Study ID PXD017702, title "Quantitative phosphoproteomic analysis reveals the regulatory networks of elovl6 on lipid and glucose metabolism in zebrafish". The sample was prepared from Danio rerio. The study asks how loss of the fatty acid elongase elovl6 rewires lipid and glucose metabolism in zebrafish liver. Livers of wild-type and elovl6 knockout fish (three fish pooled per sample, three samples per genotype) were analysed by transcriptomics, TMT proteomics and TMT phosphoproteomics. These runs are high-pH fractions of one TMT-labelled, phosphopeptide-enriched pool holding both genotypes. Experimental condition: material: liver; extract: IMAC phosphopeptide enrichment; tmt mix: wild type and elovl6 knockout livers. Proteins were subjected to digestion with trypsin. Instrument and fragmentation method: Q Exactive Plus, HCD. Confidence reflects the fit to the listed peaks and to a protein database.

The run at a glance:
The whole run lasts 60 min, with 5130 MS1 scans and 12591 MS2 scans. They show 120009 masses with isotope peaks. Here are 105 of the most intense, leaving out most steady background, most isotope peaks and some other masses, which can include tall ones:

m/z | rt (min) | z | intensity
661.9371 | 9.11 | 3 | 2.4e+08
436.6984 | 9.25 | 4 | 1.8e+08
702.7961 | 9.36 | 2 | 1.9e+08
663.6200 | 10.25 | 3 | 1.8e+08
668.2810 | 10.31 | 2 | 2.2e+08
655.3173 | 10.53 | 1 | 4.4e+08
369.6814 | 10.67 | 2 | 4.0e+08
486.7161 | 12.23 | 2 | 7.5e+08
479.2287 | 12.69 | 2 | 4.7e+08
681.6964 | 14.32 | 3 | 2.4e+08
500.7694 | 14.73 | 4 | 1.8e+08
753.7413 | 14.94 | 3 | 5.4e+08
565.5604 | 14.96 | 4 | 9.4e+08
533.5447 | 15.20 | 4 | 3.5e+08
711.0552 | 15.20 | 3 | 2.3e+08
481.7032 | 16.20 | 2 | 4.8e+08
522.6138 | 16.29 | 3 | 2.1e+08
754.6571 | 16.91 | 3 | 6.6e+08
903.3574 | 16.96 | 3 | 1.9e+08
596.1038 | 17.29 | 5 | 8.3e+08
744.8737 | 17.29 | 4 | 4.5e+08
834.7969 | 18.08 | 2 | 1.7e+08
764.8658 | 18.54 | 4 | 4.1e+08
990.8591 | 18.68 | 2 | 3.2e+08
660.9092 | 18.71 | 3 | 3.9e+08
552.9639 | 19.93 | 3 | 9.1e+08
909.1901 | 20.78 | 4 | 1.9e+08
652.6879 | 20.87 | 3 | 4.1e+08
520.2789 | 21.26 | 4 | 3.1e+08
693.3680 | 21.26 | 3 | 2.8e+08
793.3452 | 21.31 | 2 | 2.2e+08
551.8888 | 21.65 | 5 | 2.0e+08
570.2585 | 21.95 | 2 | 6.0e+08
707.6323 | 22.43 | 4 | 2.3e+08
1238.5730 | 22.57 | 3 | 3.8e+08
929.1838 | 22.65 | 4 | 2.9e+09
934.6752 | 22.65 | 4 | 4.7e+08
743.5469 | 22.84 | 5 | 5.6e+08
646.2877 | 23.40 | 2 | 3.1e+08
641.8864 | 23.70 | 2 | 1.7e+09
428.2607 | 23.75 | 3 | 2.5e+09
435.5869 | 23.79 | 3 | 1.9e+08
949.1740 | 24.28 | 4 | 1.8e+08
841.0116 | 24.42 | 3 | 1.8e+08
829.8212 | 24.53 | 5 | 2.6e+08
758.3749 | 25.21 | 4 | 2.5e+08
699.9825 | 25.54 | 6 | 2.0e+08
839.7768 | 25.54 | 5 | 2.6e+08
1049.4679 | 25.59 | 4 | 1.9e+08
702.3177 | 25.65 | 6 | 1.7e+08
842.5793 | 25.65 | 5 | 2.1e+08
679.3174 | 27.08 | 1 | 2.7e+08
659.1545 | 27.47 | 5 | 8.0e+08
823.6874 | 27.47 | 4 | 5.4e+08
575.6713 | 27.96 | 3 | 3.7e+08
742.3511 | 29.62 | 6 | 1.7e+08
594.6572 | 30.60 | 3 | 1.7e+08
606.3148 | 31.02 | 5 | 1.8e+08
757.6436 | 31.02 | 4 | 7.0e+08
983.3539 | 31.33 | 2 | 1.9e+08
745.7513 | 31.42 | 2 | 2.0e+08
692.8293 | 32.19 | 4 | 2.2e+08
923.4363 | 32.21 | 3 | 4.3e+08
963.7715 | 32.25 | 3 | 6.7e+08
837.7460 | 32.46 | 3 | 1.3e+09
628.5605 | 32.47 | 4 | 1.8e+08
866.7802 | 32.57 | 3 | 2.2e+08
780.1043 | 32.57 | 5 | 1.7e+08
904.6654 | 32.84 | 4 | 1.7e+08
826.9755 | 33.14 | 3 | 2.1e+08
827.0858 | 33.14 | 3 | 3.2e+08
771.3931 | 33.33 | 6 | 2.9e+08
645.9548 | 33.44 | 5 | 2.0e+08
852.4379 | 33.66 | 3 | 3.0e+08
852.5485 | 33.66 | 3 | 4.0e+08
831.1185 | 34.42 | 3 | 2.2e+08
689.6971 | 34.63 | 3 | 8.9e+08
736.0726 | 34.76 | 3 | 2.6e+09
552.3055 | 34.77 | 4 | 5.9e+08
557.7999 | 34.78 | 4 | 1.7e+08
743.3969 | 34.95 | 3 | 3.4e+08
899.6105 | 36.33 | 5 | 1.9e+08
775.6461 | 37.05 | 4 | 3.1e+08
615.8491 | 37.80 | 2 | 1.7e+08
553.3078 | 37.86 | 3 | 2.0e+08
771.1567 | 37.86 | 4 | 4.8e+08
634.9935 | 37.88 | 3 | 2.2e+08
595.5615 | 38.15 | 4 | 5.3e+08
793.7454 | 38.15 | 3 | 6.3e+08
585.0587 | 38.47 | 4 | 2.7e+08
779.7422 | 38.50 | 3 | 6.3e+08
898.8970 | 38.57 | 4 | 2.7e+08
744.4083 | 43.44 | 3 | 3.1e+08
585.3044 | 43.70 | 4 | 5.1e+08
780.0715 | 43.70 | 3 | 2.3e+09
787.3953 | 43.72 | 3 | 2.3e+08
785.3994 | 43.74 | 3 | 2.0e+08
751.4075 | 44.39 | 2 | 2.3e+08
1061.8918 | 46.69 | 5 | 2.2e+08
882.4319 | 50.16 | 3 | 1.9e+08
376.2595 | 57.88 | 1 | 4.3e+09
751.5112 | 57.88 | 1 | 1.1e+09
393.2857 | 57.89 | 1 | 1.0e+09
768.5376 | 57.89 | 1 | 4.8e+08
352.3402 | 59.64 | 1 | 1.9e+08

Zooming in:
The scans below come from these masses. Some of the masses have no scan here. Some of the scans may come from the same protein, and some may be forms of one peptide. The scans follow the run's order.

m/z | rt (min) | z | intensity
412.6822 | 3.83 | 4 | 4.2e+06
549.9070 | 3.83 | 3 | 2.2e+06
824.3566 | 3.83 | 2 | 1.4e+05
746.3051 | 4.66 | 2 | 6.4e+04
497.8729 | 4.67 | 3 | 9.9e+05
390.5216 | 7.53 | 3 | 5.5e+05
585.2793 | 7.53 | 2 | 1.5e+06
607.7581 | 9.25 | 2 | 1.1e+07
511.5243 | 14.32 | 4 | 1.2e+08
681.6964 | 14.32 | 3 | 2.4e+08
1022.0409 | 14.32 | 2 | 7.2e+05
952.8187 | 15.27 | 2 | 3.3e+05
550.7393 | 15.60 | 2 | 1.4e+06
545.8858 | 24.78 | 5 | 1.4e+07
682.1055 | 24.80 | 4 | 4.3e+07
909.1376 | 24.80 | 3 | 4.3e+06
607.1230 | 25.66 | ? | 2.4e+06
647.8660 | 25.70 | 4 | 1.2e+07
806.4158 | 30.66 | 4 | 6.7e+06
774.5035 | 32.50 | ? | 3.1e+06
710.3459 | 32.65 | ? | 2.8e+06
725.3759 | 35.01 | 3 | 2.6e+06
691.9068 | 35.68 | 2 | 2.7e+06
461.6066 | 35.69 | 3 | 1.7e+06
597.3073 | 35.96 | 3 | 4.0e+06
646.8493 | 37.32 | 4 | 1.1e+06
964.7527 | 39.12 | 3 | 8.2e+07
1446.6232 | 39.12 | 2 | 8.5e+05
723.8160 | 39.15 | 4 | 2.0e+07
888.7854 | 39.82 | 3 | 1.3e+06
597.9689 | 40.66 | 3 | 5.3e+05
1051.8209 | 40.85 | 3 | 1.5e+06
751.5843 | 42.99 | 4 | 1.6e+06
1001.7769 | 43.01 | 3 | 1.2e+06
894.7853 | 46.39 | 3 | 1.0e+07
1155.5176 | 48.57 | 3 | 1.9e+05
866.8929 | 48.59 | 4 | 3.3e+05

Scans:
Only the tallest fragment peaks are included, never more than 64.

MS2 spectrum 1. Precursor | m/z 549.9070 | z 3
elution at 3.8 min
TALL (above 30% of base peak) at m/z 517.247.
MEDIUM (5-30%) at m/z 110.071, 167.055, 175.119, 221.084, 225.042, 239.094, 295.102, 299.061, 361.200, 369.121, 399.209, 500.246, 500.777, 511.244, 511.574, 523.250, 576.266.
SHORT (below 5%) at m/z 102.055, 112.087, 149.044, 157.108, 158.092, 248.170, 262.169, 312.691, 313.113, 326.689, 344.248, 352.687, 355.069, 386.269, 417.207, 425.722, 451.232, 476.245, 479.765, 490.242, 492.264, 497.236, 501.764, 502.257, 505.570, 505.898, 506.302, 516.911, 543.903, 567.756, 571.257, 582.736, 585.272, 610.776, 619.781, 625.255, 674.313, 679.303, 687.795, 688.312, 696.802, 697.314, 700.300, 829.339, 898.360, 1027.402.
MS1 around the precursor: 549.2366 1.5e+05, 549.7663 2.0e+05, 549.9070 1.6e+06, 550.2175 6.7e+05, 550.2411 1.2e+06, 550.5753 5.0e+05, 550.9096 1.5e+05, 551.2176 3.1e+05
Ranked matches:
  [+229.1629]-RHES[+79.9663]EEGDSHR (confidence 0.99)
Interpreted peaks:
m/z 175.119: y1 +R
m/z 399.209: y3 +SH
m/z 571.257: y5 +GD
m/z 700.300: y6 +E
m/z 829.339: y7 +E
m/z 386.269: b1 +[+229.1629]-R
m/z 262.169: b2++ +H
m/z 326.689: b3++ +E
m/z 625.255: b8++
m/z 157.108: y1-H2O
m/z 158.092: y1-NH3
m/z 898.360: y8-H3PO4
m/z 1027.402: y9-H3PO4
m/z 582.736: y10-H3PO4++
m/z 506.302: b2-NH3
m/z 361.200: b4-H3PO4++
m/z 425.722: b5-H3PO4++
m/z 490.242: b6-H3PO4++
m/z 576.266: b8-H3PO4++
m/z 619.781: b9-H3PO4++
m/z 688.312: b10-H3PO4++
m/z 517.247: p-H3PO4+++
m/z 543.903: p-H2O+++
m/z 102.055: imm. E
m/z 110.071: imm. H
m/z 112.087: imm. R-NH3

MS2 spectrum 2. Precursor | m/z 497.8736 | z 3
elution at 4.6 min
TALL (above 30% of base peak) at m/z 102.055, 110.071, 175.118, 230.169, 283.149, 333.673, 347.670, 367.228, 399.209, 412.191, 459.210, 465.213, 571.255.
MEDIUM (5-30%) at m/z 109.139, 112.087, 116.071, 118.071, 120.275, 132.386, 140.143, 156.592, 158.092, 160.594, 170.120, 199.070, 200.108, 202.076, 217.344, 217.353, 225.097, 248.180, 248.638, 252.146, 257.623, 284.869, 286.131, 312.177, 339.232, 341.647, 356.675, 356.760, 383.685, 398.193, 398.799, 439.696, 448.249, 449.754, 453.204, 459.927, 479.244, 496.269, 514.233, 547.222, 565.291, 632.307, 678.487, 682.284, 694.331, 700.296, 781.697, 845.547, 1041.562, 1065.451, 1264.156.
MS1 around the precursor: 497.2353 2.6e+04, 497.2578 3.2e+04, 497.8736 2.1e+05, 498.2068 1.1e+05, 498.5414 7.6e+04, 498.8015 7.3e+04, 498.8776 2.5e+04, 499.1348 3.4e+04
Compared with scan 1, the neutral mass is about 156.10 Da lighter. Shared peaks include scan 1's y1, y3, y5 and y6. Shifted by that mass, divided by the ion's charge: that scan's b3++ to 248.638 (b2++ here).
Ranked matches:
  [+229.1629]-HES[+79.9663]EEGDSHR (confidence 0.99)
Interpreted peaks:
m/z 175.118: y1 +R
m/z 312.177: y2 +H
m/z 156.592: y2++
m/z 399.209: y3 +S
m/z 200.108: y3++
m/z 514.233: y4 +D
m/z 257.623: y4++
m/z 571.255: y5 +G
m/z 286.131: y5++
m/z 700.296: y6 +E
m/z 367.228: b1 +[+229.1629]-H
m/z 496.269: b2 +E
m/z 248.638: b2++
m/z 158.092: y1-NH3
m/z 682.284: y6-H2O
m/z 341.647: y6-H2O++
m/z 565.291: b3-H3PO4
m/z 283.149: b3-H3PO4++
m/z 694.331: b4-H3PO4
m/z 347.670: b4-H3PO4++
m/z 412.191: b5-H3PO4++
m/z 339.232: a1
m/z 465.213: p-H3PO4+++
m/z 225.097: internal SH
m/z 102.055: imm. E
m/z 110.071: imm. H
m/z 112.087: imm. R-NH3
m/z 230.169: cleaved tag

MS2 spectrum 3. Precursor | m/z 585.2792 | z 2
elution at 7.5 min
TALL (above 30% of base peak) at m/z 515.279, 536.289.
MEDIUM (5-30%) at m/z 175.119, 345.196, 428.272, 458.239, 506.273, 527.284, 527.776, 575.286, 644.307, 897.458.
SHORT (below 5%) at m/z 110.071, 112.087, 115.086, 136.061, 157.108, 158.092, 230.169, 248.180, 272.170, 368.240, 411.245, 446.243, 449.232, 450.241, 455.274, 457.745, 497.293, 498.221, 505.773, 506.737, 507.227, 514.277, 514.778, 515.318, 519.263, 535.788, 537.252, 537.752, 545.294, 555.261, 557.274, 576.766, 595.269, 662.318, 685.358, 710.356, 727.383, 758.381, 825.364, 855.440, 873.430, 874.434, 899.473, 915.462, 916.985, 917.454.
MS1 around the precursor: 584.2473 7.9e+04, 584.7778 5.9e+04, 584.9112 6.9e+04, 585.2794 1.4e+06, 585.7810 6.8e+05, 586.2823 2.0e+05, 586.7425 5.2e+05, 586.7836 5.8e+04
Ranked matches:
  [+229.1629]-DTES[+79.9663]PRR (confidence 0.99)
Interpreted peaks:
m/z 175.119: y1 +R
m/z 428.272: y3 +PR
m/z 595.269: y4 +S[+79.9663]
m/z 825.364: y6 +TE
m/z 345.196: b1 +[+229.1629]-D
m/z 446.243: b2 +T
m/z 575.286: b3 +E
m/z 498.221: b6++ +S[+79.9663]PR
m/z 157.108: y1-H2O
m/z 158.092: y1-NH3
m/z 411.245: y3-NH3
m/z 497.293: y4-H3PO4
m/z 727.383: y6-H3PO4
m/z 557.274: b3-H2O
m/z 644.307: b4-H3PO4
m/z 897.458: b6-H3PO4
m/z 449.232: b6-H3PO4++
m/z 536.289: p-H3PO4++
m/z 576.766: p-NH3++
m/z 112.087: imm. R-NH3
m/z 230.169: cleaved tag

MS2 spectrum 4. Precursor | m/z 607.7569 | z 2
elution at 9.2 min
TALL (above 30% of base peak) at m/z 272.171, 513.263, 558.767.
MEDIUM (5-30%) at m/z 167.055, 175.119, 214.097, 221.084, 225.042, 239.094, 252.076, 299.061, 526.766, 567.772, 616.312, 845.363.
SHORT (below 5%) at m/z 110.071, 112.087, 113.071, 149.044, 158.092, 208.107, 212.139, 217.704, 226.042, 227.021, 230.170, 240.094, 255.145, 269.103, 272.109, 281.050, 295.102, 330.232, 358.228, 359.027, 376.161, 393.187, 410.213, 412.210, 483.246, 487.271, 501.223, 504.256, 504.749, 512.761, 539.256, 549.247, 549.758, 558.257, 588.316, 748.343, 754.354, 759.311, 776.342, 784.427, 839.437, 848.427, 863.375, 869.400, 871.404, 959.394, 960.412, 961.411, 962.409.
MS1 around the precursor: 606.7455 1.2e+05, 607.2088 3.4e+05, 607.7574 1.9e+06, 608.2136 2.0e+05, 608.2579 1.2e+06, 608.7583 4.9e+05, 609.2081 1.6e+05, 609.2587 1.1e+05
Ranked matches:
  [+229.1629]-QEEC[+57.0215]S[+79.9663]PR (confidence 0.99)
Interpreted peaks:
m/z 175.119: y1 +R
m/z 272.171: y2 +P
m/z 358.228: b1 +[+229.1629]-Q
m/z 487.271: b2 +E
m/z 616.312: b3 +E
m/z 776.342: b4 +C[+57.0215]
m/z 158.092: y1-NH3
m/z 255.145: y2-NH3
m/z 501.223: y4-H3PO4
m/z 759.311: b4-NH3
m/z 845.363: b5-H3PO4
m/z 330.232: a1
m/z 588.316: a3
m/z 748.343: a4
m/z 558.767: p-H3PO4++
m/z 112.087: imm. R-NH3
m/z 230.170: cleaved tag

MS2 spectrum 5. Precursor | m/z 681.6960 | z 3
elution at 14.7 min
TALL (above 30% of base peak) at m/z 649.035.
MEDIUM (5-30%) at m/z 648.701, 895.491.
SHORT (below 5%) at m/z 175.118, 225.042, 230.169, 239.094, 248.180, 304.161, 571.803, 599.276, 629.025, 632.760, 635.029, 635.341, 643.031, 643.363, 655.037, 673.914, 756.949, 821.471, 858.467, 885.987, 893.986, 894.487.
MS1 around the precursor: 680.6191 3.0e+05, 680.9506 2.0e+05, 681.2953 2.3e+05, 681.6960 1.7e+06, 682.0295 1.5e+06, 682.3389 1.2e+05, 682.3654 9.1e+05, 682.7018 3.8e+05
Ranked matches:
  [+229.1629]-SK[+229.1629]EGK[+229.1629]EPS[+79.9663]EER (confidence 0.99)
Interpreted peaks:
m/z 175.118: y1 +R
m/z 304.161: y2 +E
m/z 673.914: b6++
m/z 599.276: y5-H3PO4
m/z 571.803: y8-H3PO4++
m/z 756.949: b8-H3PO4++
m/z 821.471: b9-H3PO4++
m/z 885.987: b10-H3PO4++
m/z 649.035: p-H3PO4+++
m/z 230.169: cleaved tag

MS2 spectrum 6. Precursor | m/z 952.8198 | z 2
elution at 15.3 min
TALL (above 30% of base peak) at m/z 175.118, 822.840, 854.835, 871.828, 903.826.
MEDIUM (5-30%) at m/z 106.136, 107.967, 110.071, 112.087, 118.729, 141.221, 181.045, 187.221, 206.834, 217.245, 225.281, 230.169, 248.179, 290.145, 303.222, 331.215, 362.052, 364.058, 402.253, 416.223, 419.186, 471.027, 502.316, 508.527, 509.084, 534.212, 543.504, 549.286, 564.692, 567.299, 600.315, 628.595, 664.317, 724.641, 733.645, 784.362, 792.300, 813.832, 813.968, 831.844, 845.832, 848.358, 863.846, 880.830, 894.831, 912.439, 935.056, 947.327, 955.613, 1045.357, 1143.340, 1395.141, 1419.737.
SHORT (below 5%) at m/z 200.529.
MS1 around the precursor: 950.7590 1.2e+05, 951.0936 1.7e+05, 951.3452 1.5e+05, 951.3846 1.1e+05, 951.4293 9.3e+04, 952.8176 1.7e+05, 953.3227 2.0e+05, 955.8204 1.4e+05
Ranked matches: no peptide assigned

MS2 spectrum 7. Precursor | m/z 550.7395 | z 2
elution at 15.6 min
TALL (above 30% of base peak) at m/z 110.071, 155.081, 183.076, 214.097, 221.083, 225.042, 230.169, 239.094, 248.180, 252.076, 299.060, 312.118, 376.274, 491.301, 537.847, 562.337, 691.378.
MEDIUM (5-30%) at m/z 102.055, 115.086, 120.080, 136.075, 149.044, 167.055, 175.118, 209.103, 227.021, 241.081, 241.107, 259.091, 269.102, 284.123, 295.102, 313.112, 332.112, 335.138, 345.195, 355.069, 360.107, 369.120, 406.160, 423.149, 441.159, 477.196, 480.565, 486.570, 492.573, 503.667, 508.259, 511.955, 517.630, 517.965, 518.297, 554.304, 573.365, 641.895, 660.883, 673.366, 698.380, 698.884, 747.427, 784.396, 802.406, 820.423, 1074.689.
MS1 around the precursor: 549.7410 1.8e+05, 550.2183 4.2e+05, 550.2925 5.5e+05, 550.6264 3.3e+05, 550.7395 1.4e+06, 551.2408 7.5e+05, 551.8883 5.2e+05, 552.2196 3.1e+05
Ranked matches:
  [+42.0106]-S[+79.9663]AEEADK[+229.1629] (confidence 0.99)
Interpreted peaks:
m/z 376.274: y1 +K[+229.1629]
m/z 491.301: y2 +D
m/z 562.337: y3 +A
m/z 691.378: y4 +E
m/z 820.423: y5 +E
m/z 673.366: y4-H2O
m/z 802.406: y5-H2O
m/z 183.076: b2-H3PO4
m/z 312.118: b3-H3PO4
m/z 441.159: b4-H3PO4
m/z 102.055: imm. E
m/z 230.169: cleaved tag

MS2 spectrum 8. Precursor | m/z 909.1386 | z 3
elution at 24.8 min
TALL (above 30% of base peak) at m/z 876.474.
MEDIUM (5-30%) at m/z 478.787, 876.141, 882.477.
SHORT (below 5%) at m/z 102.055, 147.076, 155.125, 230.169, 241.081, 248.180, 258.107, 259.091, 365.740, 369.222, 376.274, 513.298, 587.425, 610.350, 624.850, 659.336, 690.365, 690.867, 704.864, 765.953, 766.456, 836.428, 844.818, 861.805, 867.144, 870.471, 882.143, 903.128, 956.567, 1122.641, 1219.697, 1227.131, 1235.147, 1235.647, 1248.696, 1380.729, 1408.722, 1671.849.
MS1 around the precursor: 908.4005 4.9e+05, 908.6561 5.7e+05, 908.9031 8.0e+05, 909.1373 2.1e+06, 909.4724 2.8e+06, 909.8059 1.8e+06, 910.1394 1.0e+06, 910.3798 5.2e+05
Ranked matches:
  [+229.1629]-K[+229.1629]FQEQEC[+57.0215]PPS[+79.9663]PEPTRK[+229.1629] (confidence 0.99)
Interpreted peaks:
m/z 376.274: y1 +K[+229.1629]
m/z 365.740: y4++ +PTR
m/z 956.567: y6 +PE
m/z 478.787: y6++
m/z 659.336: y9++ +PPS[+79.9663]
m/z 587.425: b1 +[+229.1629]-K[+229.1629]
m/z 1248.696: b6
m/z 624.850: b6++
m/z 1408.722: b7 +C[+57.0215]
m/z 704.864: b7++
m/z 513.298: y7-H3PO4++
m/z 1122.641: y8-H3PO4
m/z 1219.697: y9-H3PO4
m/z 610.350: y9-H3PO4++
m/z 690.365: y10-H3PO4++
m/z 1671.849: b10-H3PO4
m/z 836.428: b10-H3PO4++
m/z 1380.729: a7
m/z 876.474: p-H3PO4+++
m/z 903.128: p-H2O+++
m/z 258.107: internal QE
m/z 102.055: imm. E
m/z 230.169: cleaved tag
m/z 690.867: y10-H3PO4++ M+1

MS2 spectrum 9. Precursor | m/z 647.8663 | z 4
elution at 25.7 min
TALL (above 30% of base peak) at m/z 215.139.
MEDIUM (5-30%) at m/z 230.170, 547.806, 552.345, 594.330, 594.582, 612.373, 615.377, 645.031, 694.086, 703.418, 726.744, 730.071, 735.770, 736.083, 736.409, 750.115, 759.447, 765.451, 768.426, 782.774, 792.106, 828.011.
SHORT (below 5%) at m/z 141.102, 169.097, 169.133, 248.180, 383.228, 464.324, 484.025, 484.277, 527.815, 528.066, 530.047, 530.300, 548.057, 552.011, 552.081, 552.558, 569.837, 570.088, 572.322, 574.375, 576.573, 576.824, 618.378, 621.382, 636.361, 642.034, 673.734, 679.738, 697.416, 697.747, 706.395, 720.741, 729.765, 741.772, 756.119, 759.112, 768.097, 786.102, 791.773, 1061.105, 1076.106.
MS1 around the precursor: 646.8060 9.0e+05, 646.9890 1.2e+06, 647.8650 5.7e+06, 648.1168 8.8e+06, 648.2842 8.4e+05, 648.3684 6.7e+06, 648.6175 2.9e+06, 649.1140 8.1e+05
Ranked matches: no confident match

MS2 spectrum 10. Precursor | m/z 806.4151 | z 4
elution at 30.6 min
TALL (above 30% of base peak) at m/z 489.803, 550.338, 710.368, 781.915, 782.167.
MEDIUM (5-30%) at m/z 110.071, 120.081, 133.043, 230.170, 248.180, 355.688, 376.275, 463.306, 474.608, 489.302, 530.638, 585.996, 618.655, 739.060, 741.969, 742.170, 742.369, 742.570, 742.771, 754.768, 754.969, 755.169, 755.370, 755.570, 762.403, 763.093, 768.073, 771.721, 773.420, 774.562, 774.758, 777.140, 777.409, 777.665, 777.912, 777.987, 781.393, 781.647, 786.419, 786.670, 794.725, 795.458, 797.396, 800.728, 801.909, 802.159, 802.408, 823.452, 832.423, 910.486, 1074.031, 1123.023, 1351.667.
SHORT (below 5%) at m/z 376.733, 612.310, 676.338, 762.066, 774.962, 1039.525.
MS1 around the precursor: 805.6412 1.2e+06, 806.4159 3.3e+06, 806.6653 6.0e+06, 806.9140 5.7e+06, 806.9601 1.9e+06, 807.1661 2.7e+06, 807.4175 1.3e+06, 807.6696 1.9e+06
Ranked matches:
  [+229.1629]-IK[+229.1629]YN[+0.9840]T[+79.9663]EGRVSPSPSQESLC[+57.0215]SSK[+229.1629] (confidence 0.65)
  [+229.1629]-IK[+229.1629]YNTEGRVS[+79.9663]PSPSQESLC[+57.0215]SSK[+229.1629] picked at isotope +1 (confidence 0.15)
  [+229.1629]-IK[+229.1629]YNTEGRVSPS[+79.9663]PSQESLC[+57.0215]SSK[+229.1629] picked at isotope +1 (confidence 0.10)
Interpreted peaks for the first candidate:
m/z 376.275: y1 +K[+229.1629]
m/z 463.306: y2 +S
m/z 550.338: y3 +S
m/z 710.368: y4 +C[+57.0215]
m/z 355.688: y4++
m/z 823.452: y5 +L
m/z 910.486: y6 +S
m/z 1039.525: y7 +E
m/z 1351.667: y10 +PSQ
m/z 676.338: y10++
m/z 1123.023: y18++
m/z 489.803: b4++
m/z 771.721: b16+++
m/z 800.728: b17+++ +S
m/z 1074.031: y18-H3PO4++
m/z 795.458: b10-H3PO4++
m/z 781.915: p-H3PO4++++
m/z 801.909: p-H2O++++
m/z 802.159: p-NH3++++
m/z 133.043: imm. C(cam)
m/z 230.170: cleaved tag
m/z 782.167: p-H3PO4++++ M+1
m/z 802.408: p-NH3++++ M+1

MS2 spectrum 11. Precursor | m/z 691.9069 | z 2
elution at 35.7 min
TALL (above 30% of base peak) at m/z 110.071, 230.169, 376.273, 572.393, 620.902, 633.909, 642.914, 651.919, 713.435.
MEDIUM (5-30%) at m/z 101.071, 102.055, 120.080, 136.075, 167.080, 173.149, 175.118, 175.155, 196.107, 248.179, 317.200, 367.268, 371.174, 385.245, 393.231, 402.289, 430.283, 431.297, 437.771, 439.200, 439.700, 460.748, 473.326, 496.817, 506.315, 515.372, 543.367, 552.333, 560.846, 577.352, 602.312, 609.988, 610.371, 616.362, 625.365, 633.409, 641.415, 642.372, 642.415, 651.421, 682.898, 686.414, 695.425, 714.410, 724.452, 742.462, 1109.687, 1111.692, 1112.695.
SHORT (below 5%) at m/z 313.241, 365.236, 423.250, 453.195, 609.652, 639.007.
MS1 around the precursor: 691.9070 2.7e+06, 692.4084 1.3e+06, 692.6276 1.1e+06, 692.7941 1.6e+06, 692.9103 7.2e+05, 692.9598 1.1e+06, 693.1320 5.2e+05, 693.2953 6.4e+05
Ranked matches:
  [+229.1629]-SLITS[+79.9663]PVK[+229.1629] (confidence 0.95)
Interpreted peaks:
m/z 376.273: y1 +K[+229.1629]
m/z 572.393: y3 +PV
m/z 317.200: b1 +[+229.1629]-S
m/z 430.283: b2 +L
m/z 543.367: b3 +I
m/z 641.415: y4-H3PO4
m/z 742.462: y5-H3PO4
m/z 713.435: b5-H3PO4
m/z 402.289: a2
m/z 515.372: a3
m/z 642.914: p-H3PO4++
m/z 682.898: p-H2O++
m/z 230.169: cleaved tag

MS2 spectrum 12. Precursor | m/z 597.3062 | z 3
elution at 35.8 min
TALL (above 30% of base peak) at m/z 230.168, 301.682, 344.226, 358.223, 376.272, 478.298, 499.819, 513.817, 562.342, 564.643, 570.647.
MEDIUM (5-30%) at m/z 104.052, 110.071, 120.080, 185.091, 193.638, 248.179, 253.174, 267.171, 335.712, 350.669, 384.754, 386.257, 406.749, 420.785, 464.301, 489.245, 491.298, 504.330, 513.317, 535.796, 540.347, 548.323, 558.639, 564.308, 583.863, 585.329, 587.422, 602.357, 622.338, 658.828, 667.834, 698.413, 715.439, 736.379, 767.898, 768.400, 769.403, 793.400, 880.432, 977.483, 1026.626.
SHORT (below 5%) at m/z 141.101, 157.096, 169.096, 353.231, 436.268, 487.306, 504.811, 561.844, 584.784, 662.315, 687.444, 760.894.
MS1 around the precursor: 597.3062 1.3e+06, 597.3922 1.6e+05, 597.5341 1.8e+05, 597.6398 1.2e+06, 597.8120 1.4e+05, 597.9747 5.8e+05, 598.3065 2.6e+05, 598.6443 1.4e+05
Ranked matches:
  [+229.1629]-RFS[+79.9663]LPSGNMDK[+229.1629] (confidence 0.99)
Interpreted peaks:
m/z 376.272: y1 +K[+229.1629]
m/z 491.298: y2 +D
m/z 622.338: y3 +M
m/z 736.379: y4 +N
m/z 793.400: y5 +G
m/z 880.432: y6 +S
m/z 977.483: y7 +P
m/z 489.245: y7++
m/z 193.638: b1++ +[+229.1629]-R
m/z 267.171: b2++ +F
m/z 350.669: b3++ +S[+79.9663]
m/z 584.784: b8++
m/z 602.357: b3-H3PO4
m/z 301.682: b3-H3PO4++
m/z 715.439: b4-H3PO4
m/z 358.223: b4-H3PO4++
m/z 406.749: b5-H3PO4++
m/z 535.796: b8-H3PO4++
m/z 658.828: b10-H3PO4++
m/z 564.643: p-H3PO4+++
m/z 157.096: internal PS-CO
m/z 185.091: internal PS
m/z 104.052: imm. M
m/z 120.080: imm. F
m/z 230.168: cleaved tag

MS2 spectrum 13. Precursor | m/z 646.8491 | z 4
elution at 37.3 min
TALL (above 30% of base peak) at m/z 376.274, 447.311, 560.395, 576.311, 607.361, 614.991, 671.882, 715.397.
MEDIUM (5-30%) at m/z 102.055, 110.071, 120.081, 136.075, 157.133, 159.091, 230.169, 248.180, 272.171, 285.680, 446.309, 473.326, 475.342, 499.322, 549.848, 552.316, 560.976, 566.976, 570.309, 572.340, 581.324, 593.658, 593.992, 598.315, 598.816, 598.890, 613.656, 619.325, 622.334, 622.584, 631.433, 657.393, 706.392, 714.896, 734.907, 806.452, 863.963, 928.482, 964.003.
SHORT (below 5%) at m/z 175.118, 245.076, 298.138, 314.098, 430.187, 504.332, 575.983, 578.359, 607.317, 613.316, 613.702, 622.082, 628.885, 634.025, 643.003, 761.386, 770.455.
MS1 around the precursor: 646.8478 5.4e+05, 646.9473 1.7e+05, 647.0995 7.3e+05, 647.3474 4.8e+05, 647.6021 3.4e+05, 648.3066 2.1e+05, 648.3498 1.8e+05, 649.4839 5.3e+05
Ranked matches:
  [+229.1629]-K[+229.1629]APLETDESLS[+79.9663]DEAIAK[+229.1629] (confidence 0.55)
  [+229.1629]-K[+229.1629]APLETDES[+79.9663]LSDEAIAK[+229.1629] (confidence 0.40)
Interpreted peaks for the first candidate:
m/z 376.274: y1 +K[+229.1629]
m/z 447.311: y2 +A
m/z 560.395: y3 +I
m/z 631.433: y4 +A
m/z 499.322: b5++
m/z 549.848: b6++ +T
m/z 607.361: b7++ +D
m/z 671.882: b8++ +E
m/z 715.397: b9++ +S
m/z 706.392: b9-H2O++
m/z 806.452: b11-H3PO4++
m/z 863.963: b12-H3PO4++
m/z 928.482: b13-H3PO4++
m/z 964.003: b14-H3PO4++
m/z 245.076: internal DE
m/z 102.055: imm. E
m/z 230.169: cleaved tag

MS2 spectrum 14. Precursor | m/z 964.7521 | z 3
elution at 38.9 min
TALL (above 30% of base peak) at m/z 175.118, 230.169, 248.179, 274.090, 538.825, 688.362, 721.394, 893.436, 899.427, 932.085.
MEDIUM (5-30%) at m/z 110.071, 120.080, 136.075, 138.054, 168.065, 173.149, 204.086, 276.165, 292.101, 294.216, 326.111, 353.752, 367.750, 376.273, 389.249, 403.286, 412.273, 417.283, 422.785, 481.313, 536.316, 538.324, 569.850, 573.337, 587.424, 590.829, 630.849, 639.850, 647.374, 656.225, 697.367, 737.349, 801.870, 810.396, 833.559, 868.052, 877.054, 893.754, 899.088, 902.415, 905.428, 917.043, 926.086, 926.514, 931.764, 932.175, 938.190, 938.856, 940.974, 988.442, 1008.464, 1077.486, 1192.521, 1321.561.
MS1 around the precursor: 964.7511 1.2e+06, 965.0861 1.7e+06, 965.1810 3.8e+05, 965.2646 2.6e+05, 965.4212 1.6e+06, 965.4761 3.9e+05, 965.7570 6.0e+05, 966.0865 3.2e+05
Ranked matches:
  [+229.1629]-K[+229.1629]FVQDS[+79.9663]DDEDS[+79.9663]DGDGQFLTR (confidence 0.99)
Interpreted peaks:
m/z 175.118: y1 +R
m/z 276.165: y2 +T
m/z 389.249: y3 +L
m/z 536.316: y4 +F
m/z 721.394: y6 +GQ
m/z 893.436: y8 +GD
m/z 1008.464: y9 +D
m/z 587.424: b1 +[+229.1629]-K[+229.1629]
m/z 294.216: b1++
m/z 367.750: b2++ +F
m/z 833.559: b3 +V
m/z 417.283: b3++
m/z 481.313: b4++ +Q
m/z 538.825: b5++ +D
m/z 737.349: b8++ +S[+79.9663]DD
m/z 801.870: b9++ +E
m/z 1077.486: y10-H3PO4
m/z 1192.521: y11-H3PO4
m/z 1321.561: y12-H3PO4
m/z 573.337: b6-H3PO4++
m/z 630.849: b7-H3PO4++
m/z 688.362: b8-H3PO4++
m/z 810.396: b10-H3PO4++
m/z 932.085: p-H3PO4+++
m/z 120.080: imm. F
m/z 230.169: cleaved tag

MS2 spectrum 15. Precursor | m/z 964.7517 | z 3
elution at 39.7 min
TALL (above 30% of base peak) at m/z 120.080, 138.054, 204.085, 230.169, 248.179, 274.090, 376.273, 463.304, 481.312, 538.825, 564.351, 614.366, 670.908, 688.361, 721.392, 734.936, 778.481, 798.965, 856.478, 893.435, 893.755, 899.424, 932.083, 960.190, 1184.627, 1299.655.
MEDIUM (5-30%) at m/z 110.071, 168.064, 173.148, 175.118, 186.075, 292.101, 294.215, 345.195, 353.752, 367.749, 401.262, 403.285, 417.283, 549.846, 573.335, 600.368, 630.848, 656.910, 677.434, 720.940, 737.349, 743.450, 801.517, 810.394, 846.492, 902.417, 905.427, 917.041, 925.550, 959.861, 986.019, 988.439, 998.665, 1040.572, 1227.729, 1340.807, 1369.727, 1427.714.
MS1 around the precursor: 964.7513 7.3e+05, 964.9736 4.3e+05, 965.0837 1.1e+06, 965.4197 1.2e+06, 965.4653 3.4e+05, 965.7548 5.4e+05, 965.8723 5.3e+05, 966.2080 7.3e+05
Same precursor as scan 14. Shared peaks include scan 14's b2++, b3++, b4++, b5++, b8++, y1, y6 and y8.
Ranked matches:
  [+229.1629]-K[+229.1629]FVQDS[+79.9663]DDEDS[+79.9663]DGDGQFLTR (confidence 0.99)
Interpreted peaks:
m/z 175.118: y1 +R
m/z 721.392: y6
m/z 893.435: y8 +GD
m/z 294.215: b1++ +[+229.1629]-K[+229.1629]
m/z 367.749: b2++ +F
m/z 417.283: b3++ +V
m/z 481.312: b4++ +Q
m/z 538.825: b5++ +D
m/z 737.349: b8++ +S[+79.9663]DD
m/z 573.335: b6-H3PO4++
m/z 630.848: b7-H3PO4++
m/z 688.361: b8-H3PO4++
m/z 810.394: b10-H3PO4++
m/z 932.083: p-H3PO4+++
m/z 120.080: imm. F
m/z 230.169: cleaved tag

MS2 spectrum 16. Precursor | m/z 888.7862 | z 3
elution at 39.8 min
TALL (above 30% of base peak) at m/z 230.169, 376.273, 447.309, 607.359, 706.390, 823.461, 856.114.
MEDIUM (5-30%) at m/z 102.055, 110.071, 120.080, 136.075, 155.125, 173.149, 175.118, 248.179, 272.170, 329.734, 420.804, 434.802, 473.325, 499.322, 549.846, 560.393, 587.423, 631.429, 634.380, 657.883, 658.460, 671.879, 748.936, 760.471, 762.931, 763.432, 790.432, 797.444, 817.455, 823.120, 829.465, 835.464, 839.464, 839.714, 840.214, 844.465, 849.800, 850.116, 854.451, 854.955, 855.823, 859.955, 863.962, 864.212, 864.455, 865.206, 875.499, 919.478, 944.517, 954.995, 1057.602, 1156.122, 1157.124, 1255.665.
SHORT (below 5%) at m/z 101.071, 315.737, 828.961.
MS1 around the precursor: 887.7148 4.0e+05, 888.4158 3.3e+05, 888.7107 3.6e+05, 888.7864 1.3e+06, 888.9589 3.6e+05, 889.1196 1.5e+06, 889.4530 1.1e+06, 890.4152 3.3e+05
Ranked matches:
  [+229.1629]-K[+229.1629]APLETDES[+79.9663]LS[+79.9663]DEAIAK[+229.1629] (confidence 0.99)
Interpreted peaks:
m/z 376.273: y1 +K[+229.1629]
m/z 447.309: y2 +A
m/z 560.393: y3 +I
m/z 631.429: y4 +A
m/z 760.471: y5 +E
m/z 875.499: y6 +D
m/z 587.423: b1 +[+229.1629]-K[+229.1629]
m/z 658.460: b2 +A
m/z 329.734: b2++
m/z 434.802: b4++ +PL
m/z 499.322: b5++ +E
m/z 549.846: b6++ +T
m/z 607.359: b7++ +D
m/z 671.879: b8++ +E
m/z 944.517: y7-H3PO4
m/z 1057.602: y8-H3PO4
m/z 706.390: b9-H3PO4++
m/z 762.931: b10-H3PO4++
m/z 856.114: p-H3PO4+++
m/z 102.055: imm. E
m/z 230.169: cleaved tag
m/z 763.432: b10-H3PO4++ M+1

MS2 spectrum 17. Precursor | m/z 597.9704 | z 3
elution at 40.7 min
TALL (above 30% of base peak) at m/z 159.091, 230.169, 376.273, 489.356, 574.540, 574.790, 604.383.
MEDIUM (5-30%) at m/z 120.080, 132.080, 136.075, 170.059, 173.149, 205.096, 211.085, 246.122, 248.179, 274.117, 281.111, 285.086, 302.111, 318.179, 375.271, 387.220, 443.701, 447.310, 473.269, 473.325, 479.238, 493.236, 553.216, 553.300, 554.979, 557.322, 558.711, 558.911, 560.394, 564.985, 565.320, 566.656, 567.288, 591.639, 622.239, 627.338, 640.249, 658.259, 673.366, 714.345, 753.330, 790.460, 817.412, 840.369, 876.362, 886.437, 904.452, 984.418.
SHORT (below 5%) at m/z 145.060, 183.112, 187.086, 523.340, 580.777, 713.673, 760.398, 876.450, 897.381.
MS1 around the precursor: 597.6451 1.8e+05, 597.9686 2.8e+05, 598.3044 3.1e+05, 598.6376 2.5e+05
Ranked matches:
  [+229.1629]-SS[+79.9663]SSLSGSWDIK[+229.1629] (confidence 0.50)
  [+229.1629]-S[+79.9663]SSSLSGSWDIK[+229.1629] (confidence 0.35)
  [+229.1629]-SSS[+79.9663]SLSGSWDIK[+229.1629] (confidence 0.10)
Interpreted peaks for the first candidate:
m/z 376.273: y1 +K[+229.1629]
m/z 489.356: y2 +I
m/z 604.383: y3 +D
m/z 790.460: y4 +W
m/z 658.259: b4
m/z 387.220: y4-NH3++
m/z 553.216: b3-H2O
m/z 640.249: b4-H2O
m/z 673.366: b5-H3PO4
m/z 753.330: b5-H2O
m/z 760.398: b6-H3PO4
m/z 840.369: b6-H2O
m/z 817.412: b7-H3PO4
m/z 897.381: b7-H2O
m/z 904.452: b8-H3PO4
m/z 984.418: b8-H2O
m/z 145.060: internal SG
m/z 246.122: internal SW-CO
m/z 274.117: internal SW
m/z 302.111: internal WD
m/z 159.091: imm. W
m/z 230.169: cleaved tag

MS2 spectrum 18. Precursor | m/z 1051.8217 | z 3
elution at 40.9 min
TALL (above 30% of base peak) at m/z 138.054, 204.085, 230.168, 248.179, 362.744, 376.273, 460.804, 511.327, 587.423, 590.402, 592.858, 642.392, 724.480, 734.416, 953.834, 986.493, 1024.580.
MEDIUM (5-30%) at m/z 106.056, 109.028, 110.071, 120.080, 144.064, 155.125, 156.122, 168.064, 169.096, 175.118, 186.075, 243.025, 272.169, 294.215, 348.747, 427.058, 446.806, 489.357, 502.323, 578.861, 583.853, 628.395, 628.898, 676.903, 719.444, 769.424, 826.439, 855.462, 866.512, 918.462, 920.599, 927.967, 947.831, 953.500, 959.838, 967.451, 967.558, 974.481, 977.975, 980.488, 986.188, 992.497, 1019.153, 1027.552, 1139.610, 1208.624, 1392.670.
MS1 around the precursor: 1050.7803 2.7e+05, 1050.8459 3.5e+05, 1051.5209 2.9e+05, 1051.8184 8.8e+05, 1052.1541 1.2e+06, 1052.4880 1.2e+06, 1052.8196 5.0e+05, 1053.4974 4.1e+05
Ranked matches:
  [+229.1629]-K[+229.1629]HPVTYVS[+79.9663]DS[+79.9663]DS[+79.9663]DGTFETLK[+229.1629] (confidence 0.98)
Interpreted peaks:
m/z 376.273: y1 +K[+229.1629]
m/z 489.357: y2 +L
m/z 590.402: y3 +T
m/z 719.444: y4 +E
m/z 866.512: y5 +F
m/z 967.558: y6 +T
m/z 1024.580: y7 +G
m/z 1139.610: y8 +D
m/z 587.423: b1 +[+229.1629]-K[+229.1629]
m/z 294.215: b1++
m/z 724.480: b2 +H
m/z 362.744: b2++
m/z 920.599: b4 +PV
m/z 460.804: b4++
m/z 511.327: b5++ +T
m/z 592.858: b6++ +Y
m/z 642.392: b7++ +V
m/z 1208.624: y9-H3PO4
m/z 502.323: b5-H2O++
m/z 583.853: b6-H2O++
m/z 676.903: b8-H3PO4++
m/z 734.416: b9-H3PO4++
m/z 1019.153: p-H3PO4+++
m/z 110.071: imm. H
m/z 120.080: imm. F
m/z 230.168: cleaved tag

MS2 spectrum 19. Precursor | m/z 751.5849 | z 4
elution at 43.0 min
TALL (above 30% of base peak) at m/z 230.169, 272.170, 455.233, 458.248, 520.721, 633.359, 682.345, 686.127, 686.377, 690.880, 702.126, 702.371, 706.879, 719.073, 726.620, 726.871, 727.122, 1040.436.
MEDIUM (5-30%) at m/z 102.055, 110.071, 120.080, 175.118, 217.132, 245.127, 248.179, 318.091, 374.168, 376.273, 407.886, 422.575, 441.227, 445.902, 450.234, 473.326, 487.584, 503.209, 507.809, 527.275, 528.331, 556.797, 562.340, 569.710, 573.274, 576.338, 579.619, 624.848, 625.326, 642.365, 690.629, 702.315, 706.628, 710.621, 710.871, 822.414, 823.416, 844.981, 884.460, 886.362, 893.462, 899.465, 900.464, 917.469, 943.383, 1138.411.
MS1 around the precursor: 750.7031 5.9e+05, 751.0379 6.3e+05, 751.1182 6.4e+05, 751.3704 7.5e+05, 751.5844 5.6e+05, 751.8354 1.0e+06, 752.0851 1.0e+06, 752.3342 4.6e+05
Ranked matches:
  [+229.1629]-K[+229.1629]MS[+79.9663]LNHNPFEEPGS[+79.9663]DEDWPR (confidence 0.99)
Interpreted peaks:
m/z 175.118: y1 +R
m/z 272.170: y2 +P
m/z 458.248: y3 +W
m/z 573.274: y4 +D
m/z 702.315: y5 +E
m/z 1138.411: y9
m/z 569.710: y9++
m/z 556.797: b5++
m/z 625.326: b6++ +H
m/z 682.345: b7++ +N
m/z 455.233: b7+++
m/z 487.584: b8+++ +P
m/z 579.619: b10+++ +FE
m/z 886.362: y7-H3PO4
m/z 943.383: y8-H3PO4
m/z 1040.436: y9-H3PO4
m/z 520.721: y9-H3PO4++
m/z 507.809: b5-H3PO4++
m/z 576.338: b6-H3PO4++
m/z 633.359: b7-H3PO4++
m/z 884.460: b11-H3PO4++
m/z 374.168: internal PFE
m/z 503.209: internal PFEE
m/z 102.055: imm. E
m/z 110.071: imm. H
m/z 120.080: imm. F
m/z 230.169: cleaved tag

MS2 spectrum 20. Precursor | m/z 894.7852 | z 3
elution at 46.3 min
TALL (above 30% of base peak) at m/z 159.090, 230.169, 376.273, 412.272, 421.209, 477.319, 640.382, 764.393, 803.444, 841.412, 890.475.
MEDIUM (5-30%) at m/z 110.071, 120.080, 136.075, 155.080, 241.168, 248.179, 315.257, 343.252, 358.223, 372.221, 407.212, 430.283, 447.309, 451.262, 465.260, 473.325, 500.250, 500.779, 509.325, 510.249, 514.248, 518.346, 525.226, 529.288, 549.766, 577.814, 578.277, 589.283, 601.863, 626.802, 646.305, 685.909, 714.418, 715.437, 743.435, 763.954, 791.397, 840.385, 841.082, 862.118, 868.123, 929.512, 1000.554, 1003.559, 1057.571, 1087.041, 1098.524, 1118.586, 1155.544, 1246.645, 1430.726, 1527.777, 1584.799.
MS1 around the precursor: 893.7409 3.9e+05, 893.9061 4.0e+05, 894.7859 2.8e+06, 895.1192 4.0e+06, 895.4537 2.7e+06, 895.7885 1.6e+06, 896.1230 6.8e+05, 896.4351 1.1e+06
Ranked matches:
  [+229.1629]-IS[+79.9663]PPHWAGPPSQDLSYYTK[+229.1629] (confidence 0.99)
Interpreted peaks:
m/z 376.273: y1 +K[+229.1629]
m/z 477.319: y2 +T
m/z 640.382: y3 +Y
m/z 803.444: y4 +Y
m/z 890.475: y5 +S
m/z 1003.559: y6 +L
m/z 1118.586: y7 +D
m/z 1246.645: y8 +Q
m/z 1430.726: y10 +PS
m/z 1527.777: y11 +P
m/z 764.393: y11++
m/z 1584.799: y12 +G
m/z 1087.041: y17++
m/z 343.252: b1 +[+229.1629]-I
m/z 510.249: b2 +S[+79.9663]
m/z 841.412: b5 +PPH
m/z 421.209: b5++
m/z 514.248: b6++ +W
m/z 1098.524: b7 +A
m/z 549.766: b7++
m/z 1155.544: b8 +G
m/z 578.277: b8++
m/z 626.802: b9++ +P
m/z 840.385: b13++
m/z 412.272: b2-H3PO4
m/z 509.325: b3-H3PO4
m/z 743.435: b5-H3PO4
m/z 372.221: b5-H3PO4++
m/z 929.512: b6-H3PO4
m/z 465.260: b6-H3PO4++
m/z 1000.554: b7-H3PO4
m/z 500.779: b7-H3PO4++
m/z 1057.571: b8-H3PO4
m/z 529.288: b8-H3PO4++
m/z 577.814: b9-H3PO4++
m/z 791.397: b13-H3PO4++
m/z 315.257: a1
m/z 862.118: p-H3PO4+++
m/z 155.080: internal GP
m/z 525.226: internal PPSQD
m/z 589.283: internal PPHWA
m/z 646.305: internal PPHWAG
m/z 110.071: imm. H
m/z 136.075: imm. Y
m/z 159.090: imm. W
m/z 230.169: cleaved tag

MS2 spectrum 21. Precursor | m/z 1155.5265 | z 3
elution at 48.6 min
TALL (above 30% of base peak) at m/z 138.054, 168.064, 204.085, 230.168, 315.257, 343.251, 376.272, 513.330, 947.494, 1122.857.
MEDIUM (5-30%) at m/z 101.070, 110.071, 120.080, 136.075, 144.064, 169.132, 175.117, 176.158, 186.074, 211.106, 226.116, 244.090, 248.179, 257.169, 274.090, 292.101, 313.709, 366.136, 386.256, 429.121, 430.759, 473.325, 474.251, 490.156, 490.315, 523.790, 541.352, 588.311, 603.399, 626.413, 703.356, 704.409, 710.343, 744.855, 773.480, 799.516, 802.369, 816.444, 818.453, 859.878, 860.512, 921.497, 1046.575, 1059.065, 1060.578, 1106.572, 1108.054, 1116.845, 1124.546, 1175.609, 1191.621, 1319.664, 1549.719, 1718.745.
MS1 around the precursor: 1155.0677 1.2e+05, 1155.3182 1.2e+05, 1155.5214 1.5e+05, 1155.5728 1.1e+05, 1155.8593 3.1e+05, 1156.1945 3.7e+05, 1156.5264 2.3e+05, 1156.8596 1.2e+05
Ranked matches:
  [+229.1629]-IPTYNELMQDDVDDS[+79.9663]EDEGESFLHK[+229.1629] (confidence 0.99)
Interpreted peaks:
m/z 376.272: y1 +K[+229.1629]
m/z 513.330: y2 +H
m/z 257.169: y2++
m/z 626.413: y3 +L
m/z 313.709: y3++
m/z 773.480: y4 +F
m/z 860.512: y5 +S
m/z 430.759: y5++
m/z 1046.575: y7 +GE
m/z 523.790: y7++
m/z 1175.609: y8 +E
m/z 588.311: y8++
m/z 710.343: y10++ +ED
m/z 343.251: b1 +[+229.1629]-I
m/z 541.352: b3 +PT
m/z 704.409: b4 +Y
m/z 818.453: b5 +N
m/z 947.494: b6 +E
m/z 1060.578: b7 +L
m/z 1191.621: b8 +M
m/z 1319.664: b9 +Q
m/z 1549.719: b11 +DD
m/z 744.855: y11-H3PO4++
m/z 802.369: y12-H3PO4++
m/z 1718.745: y13-H3PO4
m/z 859.878: y13-H3PO4++
m/z 315.257: a1
m/z 1122.857: p-H3PO4+++
m/z 244.090: internal NE
m/z 490.156: internal MQDD
m/z 101.070: imm. Q
m/z 110.071: imm. H
m/z 120.080: imm. F
m/z 136.075: imm. Y
m/z 230.168: cleaved tag

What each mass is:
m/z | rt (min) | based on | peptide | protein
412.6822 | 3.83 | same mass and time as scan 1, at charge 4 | [+229.1629]-RHES[+79.9663]EEGDSHR | fip1l1
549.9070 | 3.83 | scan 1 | [+229.1629]-RHES[+79.9663]EEGDSHR | fip1l1
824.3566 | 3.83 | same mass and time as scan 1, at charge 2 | [+229.1629]-RHES[+79.9663]EEGDSHR | fip1l1
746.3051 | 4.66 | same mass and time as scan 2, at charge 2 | [+229.1629]-HES[+79.9663]EEGDSHR | fip1l1
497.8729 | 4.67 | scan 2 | [+229.1629]-HES[+79.9663]EEGDSHR | fip1l1
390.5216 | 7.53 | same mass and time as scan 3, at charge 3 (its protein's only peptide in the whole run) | [+229.1629]-DTES[+79.9663]PRR | phip (rests on one peptide)
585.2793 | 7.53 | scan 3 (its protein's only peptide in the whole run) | [+229.1629]-DTES[+79.9663]PRR | phip (rests on one peptide)
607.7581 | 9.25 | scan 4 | [+229.1629]-QEEC[+57.0215]S[+79.9663]PR | ncor1
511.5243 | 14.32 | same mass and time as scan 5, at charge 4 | [+229.1629]-SK[+229.1629]EGK[+229.1629]EPS[+79.9663]EER | fip1l1
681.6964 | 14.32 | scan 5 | [+229.1629]-SK[+229.1629]EGK[+229.1629]EPS[+79.9663]EER | fip1l1
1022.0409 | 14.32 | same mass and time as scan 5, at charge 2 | [+229.1629]-SK[+229.1629]EGK[+229.1629]EPS[+79.9663]EER | fip1l1
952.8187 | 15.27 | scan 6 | unassigned | -
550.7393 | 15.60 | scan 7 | [+42.0106]-S[+79.9663]AEEADK[+229.1629] | fip1l1
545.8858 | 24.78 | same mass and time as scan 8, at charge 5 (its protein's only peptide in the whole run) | [+229.1629]-K[+229.1629]FQEQEC[+57.0215]PPS[+79.9663]PEPTRK[+229.1629] | rras2 (rests on one peptide)
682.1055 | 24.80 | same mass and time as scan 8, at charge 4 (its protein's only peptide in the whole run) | [+229.1629]-K[+229.1629]FQEQEC[+57.0215]PPS[+79.9663]PEPTRK[+229.1629] | rras2 (rests on one peptide)
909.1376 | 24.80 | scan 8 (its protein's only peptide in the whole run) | [+229.1629]-K[+229.1629]FQEQEC[+57.0215]PPS[+79.9663]PEPTRK[+229.1629] | rras2 (rests on one peptide)
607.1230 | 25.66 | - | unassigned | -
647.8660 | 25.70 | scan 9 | unassigned | -
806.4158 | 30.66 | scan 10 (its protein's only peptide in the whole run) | [+229.1629]-IK[+229.1629]YN[+0.9840]T[+79.9663]EGRVSPSPSQESLC[+57.0215]SSK[+229.1629] (modification uncertain) | wdr44 (rests on one peptide)
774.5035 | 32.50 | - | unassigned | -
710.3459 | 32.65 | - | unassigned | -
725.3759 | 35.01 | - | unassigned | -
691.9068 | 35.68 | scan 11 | [+229.1629]-SLITS[+79.9663]PVK[+229.1629] | ncor1
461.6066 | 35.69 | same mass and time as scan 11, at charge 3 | [+229.1629]-SLITS[+79.9663]PVK[+229.1629] | ncor1
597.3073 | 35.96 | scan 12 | [+229.1629]-RFS[+79.9663]LPSGNMDK[+229.1629] | prkcab
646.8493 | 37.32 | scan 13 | [+229.1629]-K[+229.1629]APLETDESLS[+79.9663]DEAIAK[+229.1629] (site uncertain) | rfc1
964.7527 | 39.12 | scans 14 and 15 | [+229.1629]-K[+229.1629]FVQDS[+79.9663]DDEDS[+79.9663]DGDGQFLTR | kri1
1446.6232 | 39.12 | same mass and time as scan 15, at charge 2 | [+229.1629]-K[+229.1629]FVQDS[+79.9663]DDEDS[+79.9663]DGDGQFLTR | kri1
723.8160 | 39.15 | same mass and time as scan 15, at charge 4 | [+229.1629]-K[+229.1629]FVQDS[+79.9663]DDEDS[+79.9663]DGDGQFLTR | kri1
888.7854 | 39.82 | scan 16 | [+229.1629]-K[+229.1629]APLETDES[+79.9663]LS[+79.9663]DEAIAK[+229.1629] | rfc1
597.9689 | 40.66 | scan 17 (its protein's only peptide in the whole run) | [+229.1629]-SS[+79.9663]SSLSGSWDIK[+229.1629] (site uncertain) | si:dkey-172j4.3 (rests on one peptide)
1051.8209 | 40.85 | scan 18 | [+229.1629]-K[+229.1629]HPVTYVS[+79.9663]DS[+79.9663]DS[+79.9663]DGTFETLK[+229.1629] | rfc1
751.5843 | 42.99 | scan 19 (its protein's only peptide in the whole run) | [+229.1629]-K[+229.1629]MS[+79.9663]LNHNPFEEPGS[+79.9663]DEDWPR | exoc3l2b (rests on one peptide)
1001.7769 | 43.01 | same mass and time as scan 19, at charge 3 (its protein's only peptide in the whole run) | [+229.1629]-K[+229.1629]MS[+79.9663]LNHNPFEEPGS[+79.9663]DEDWPR | exoc3l2b (rests on one peptide)
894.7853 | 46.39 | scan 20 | [+229.1629]-IS[+79.9663]PPHWAGPPSQDLSYYTK[+229.1629] | fip1l1
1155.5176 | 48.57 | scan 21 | [+229.1629]-IPTYNELMQDDVDDS[+79.9663]EDEGESFLHK[+229.1629] | kri1
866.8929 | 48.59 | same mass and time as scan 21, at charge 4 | [+229.1629]-IPTYNELMQDDVDDS[+79.9663]EDEGESFLHK[+229.1629] | kri1

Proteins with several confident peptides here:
- Scans 1, 2, 5, 7 and 20: 5 peptides of Pre-mRNA 3'-end-processing factor FIP1 (fip1l1, Q5XJD3). These scans cover residues 2-8, 261-279, 529-539 and 549-559 of its 570 residues.
- Scans 4 and 11: 2 peptides of Nuclear receptor corepressor 1 isoform X1 (ncor1, A0A8M3B2M9). These scans cover residues 1161-1167 and 1436-1443 of its 2438 residues.
- Scans 13, 16 and 18: 2 peptides of Replication factor C subunit 1 isoform X1 (rfc1, A0AC58J0Q5). These scans cover residues 86-105 and 196-212 of its 1148 residues.
- Scans 14, 15 and 21: 2 peptides of Protein KRI1 homolog (kri1, Q6DRJ4). These scans cover residues 159-178 and 249-273 of its 765 residues.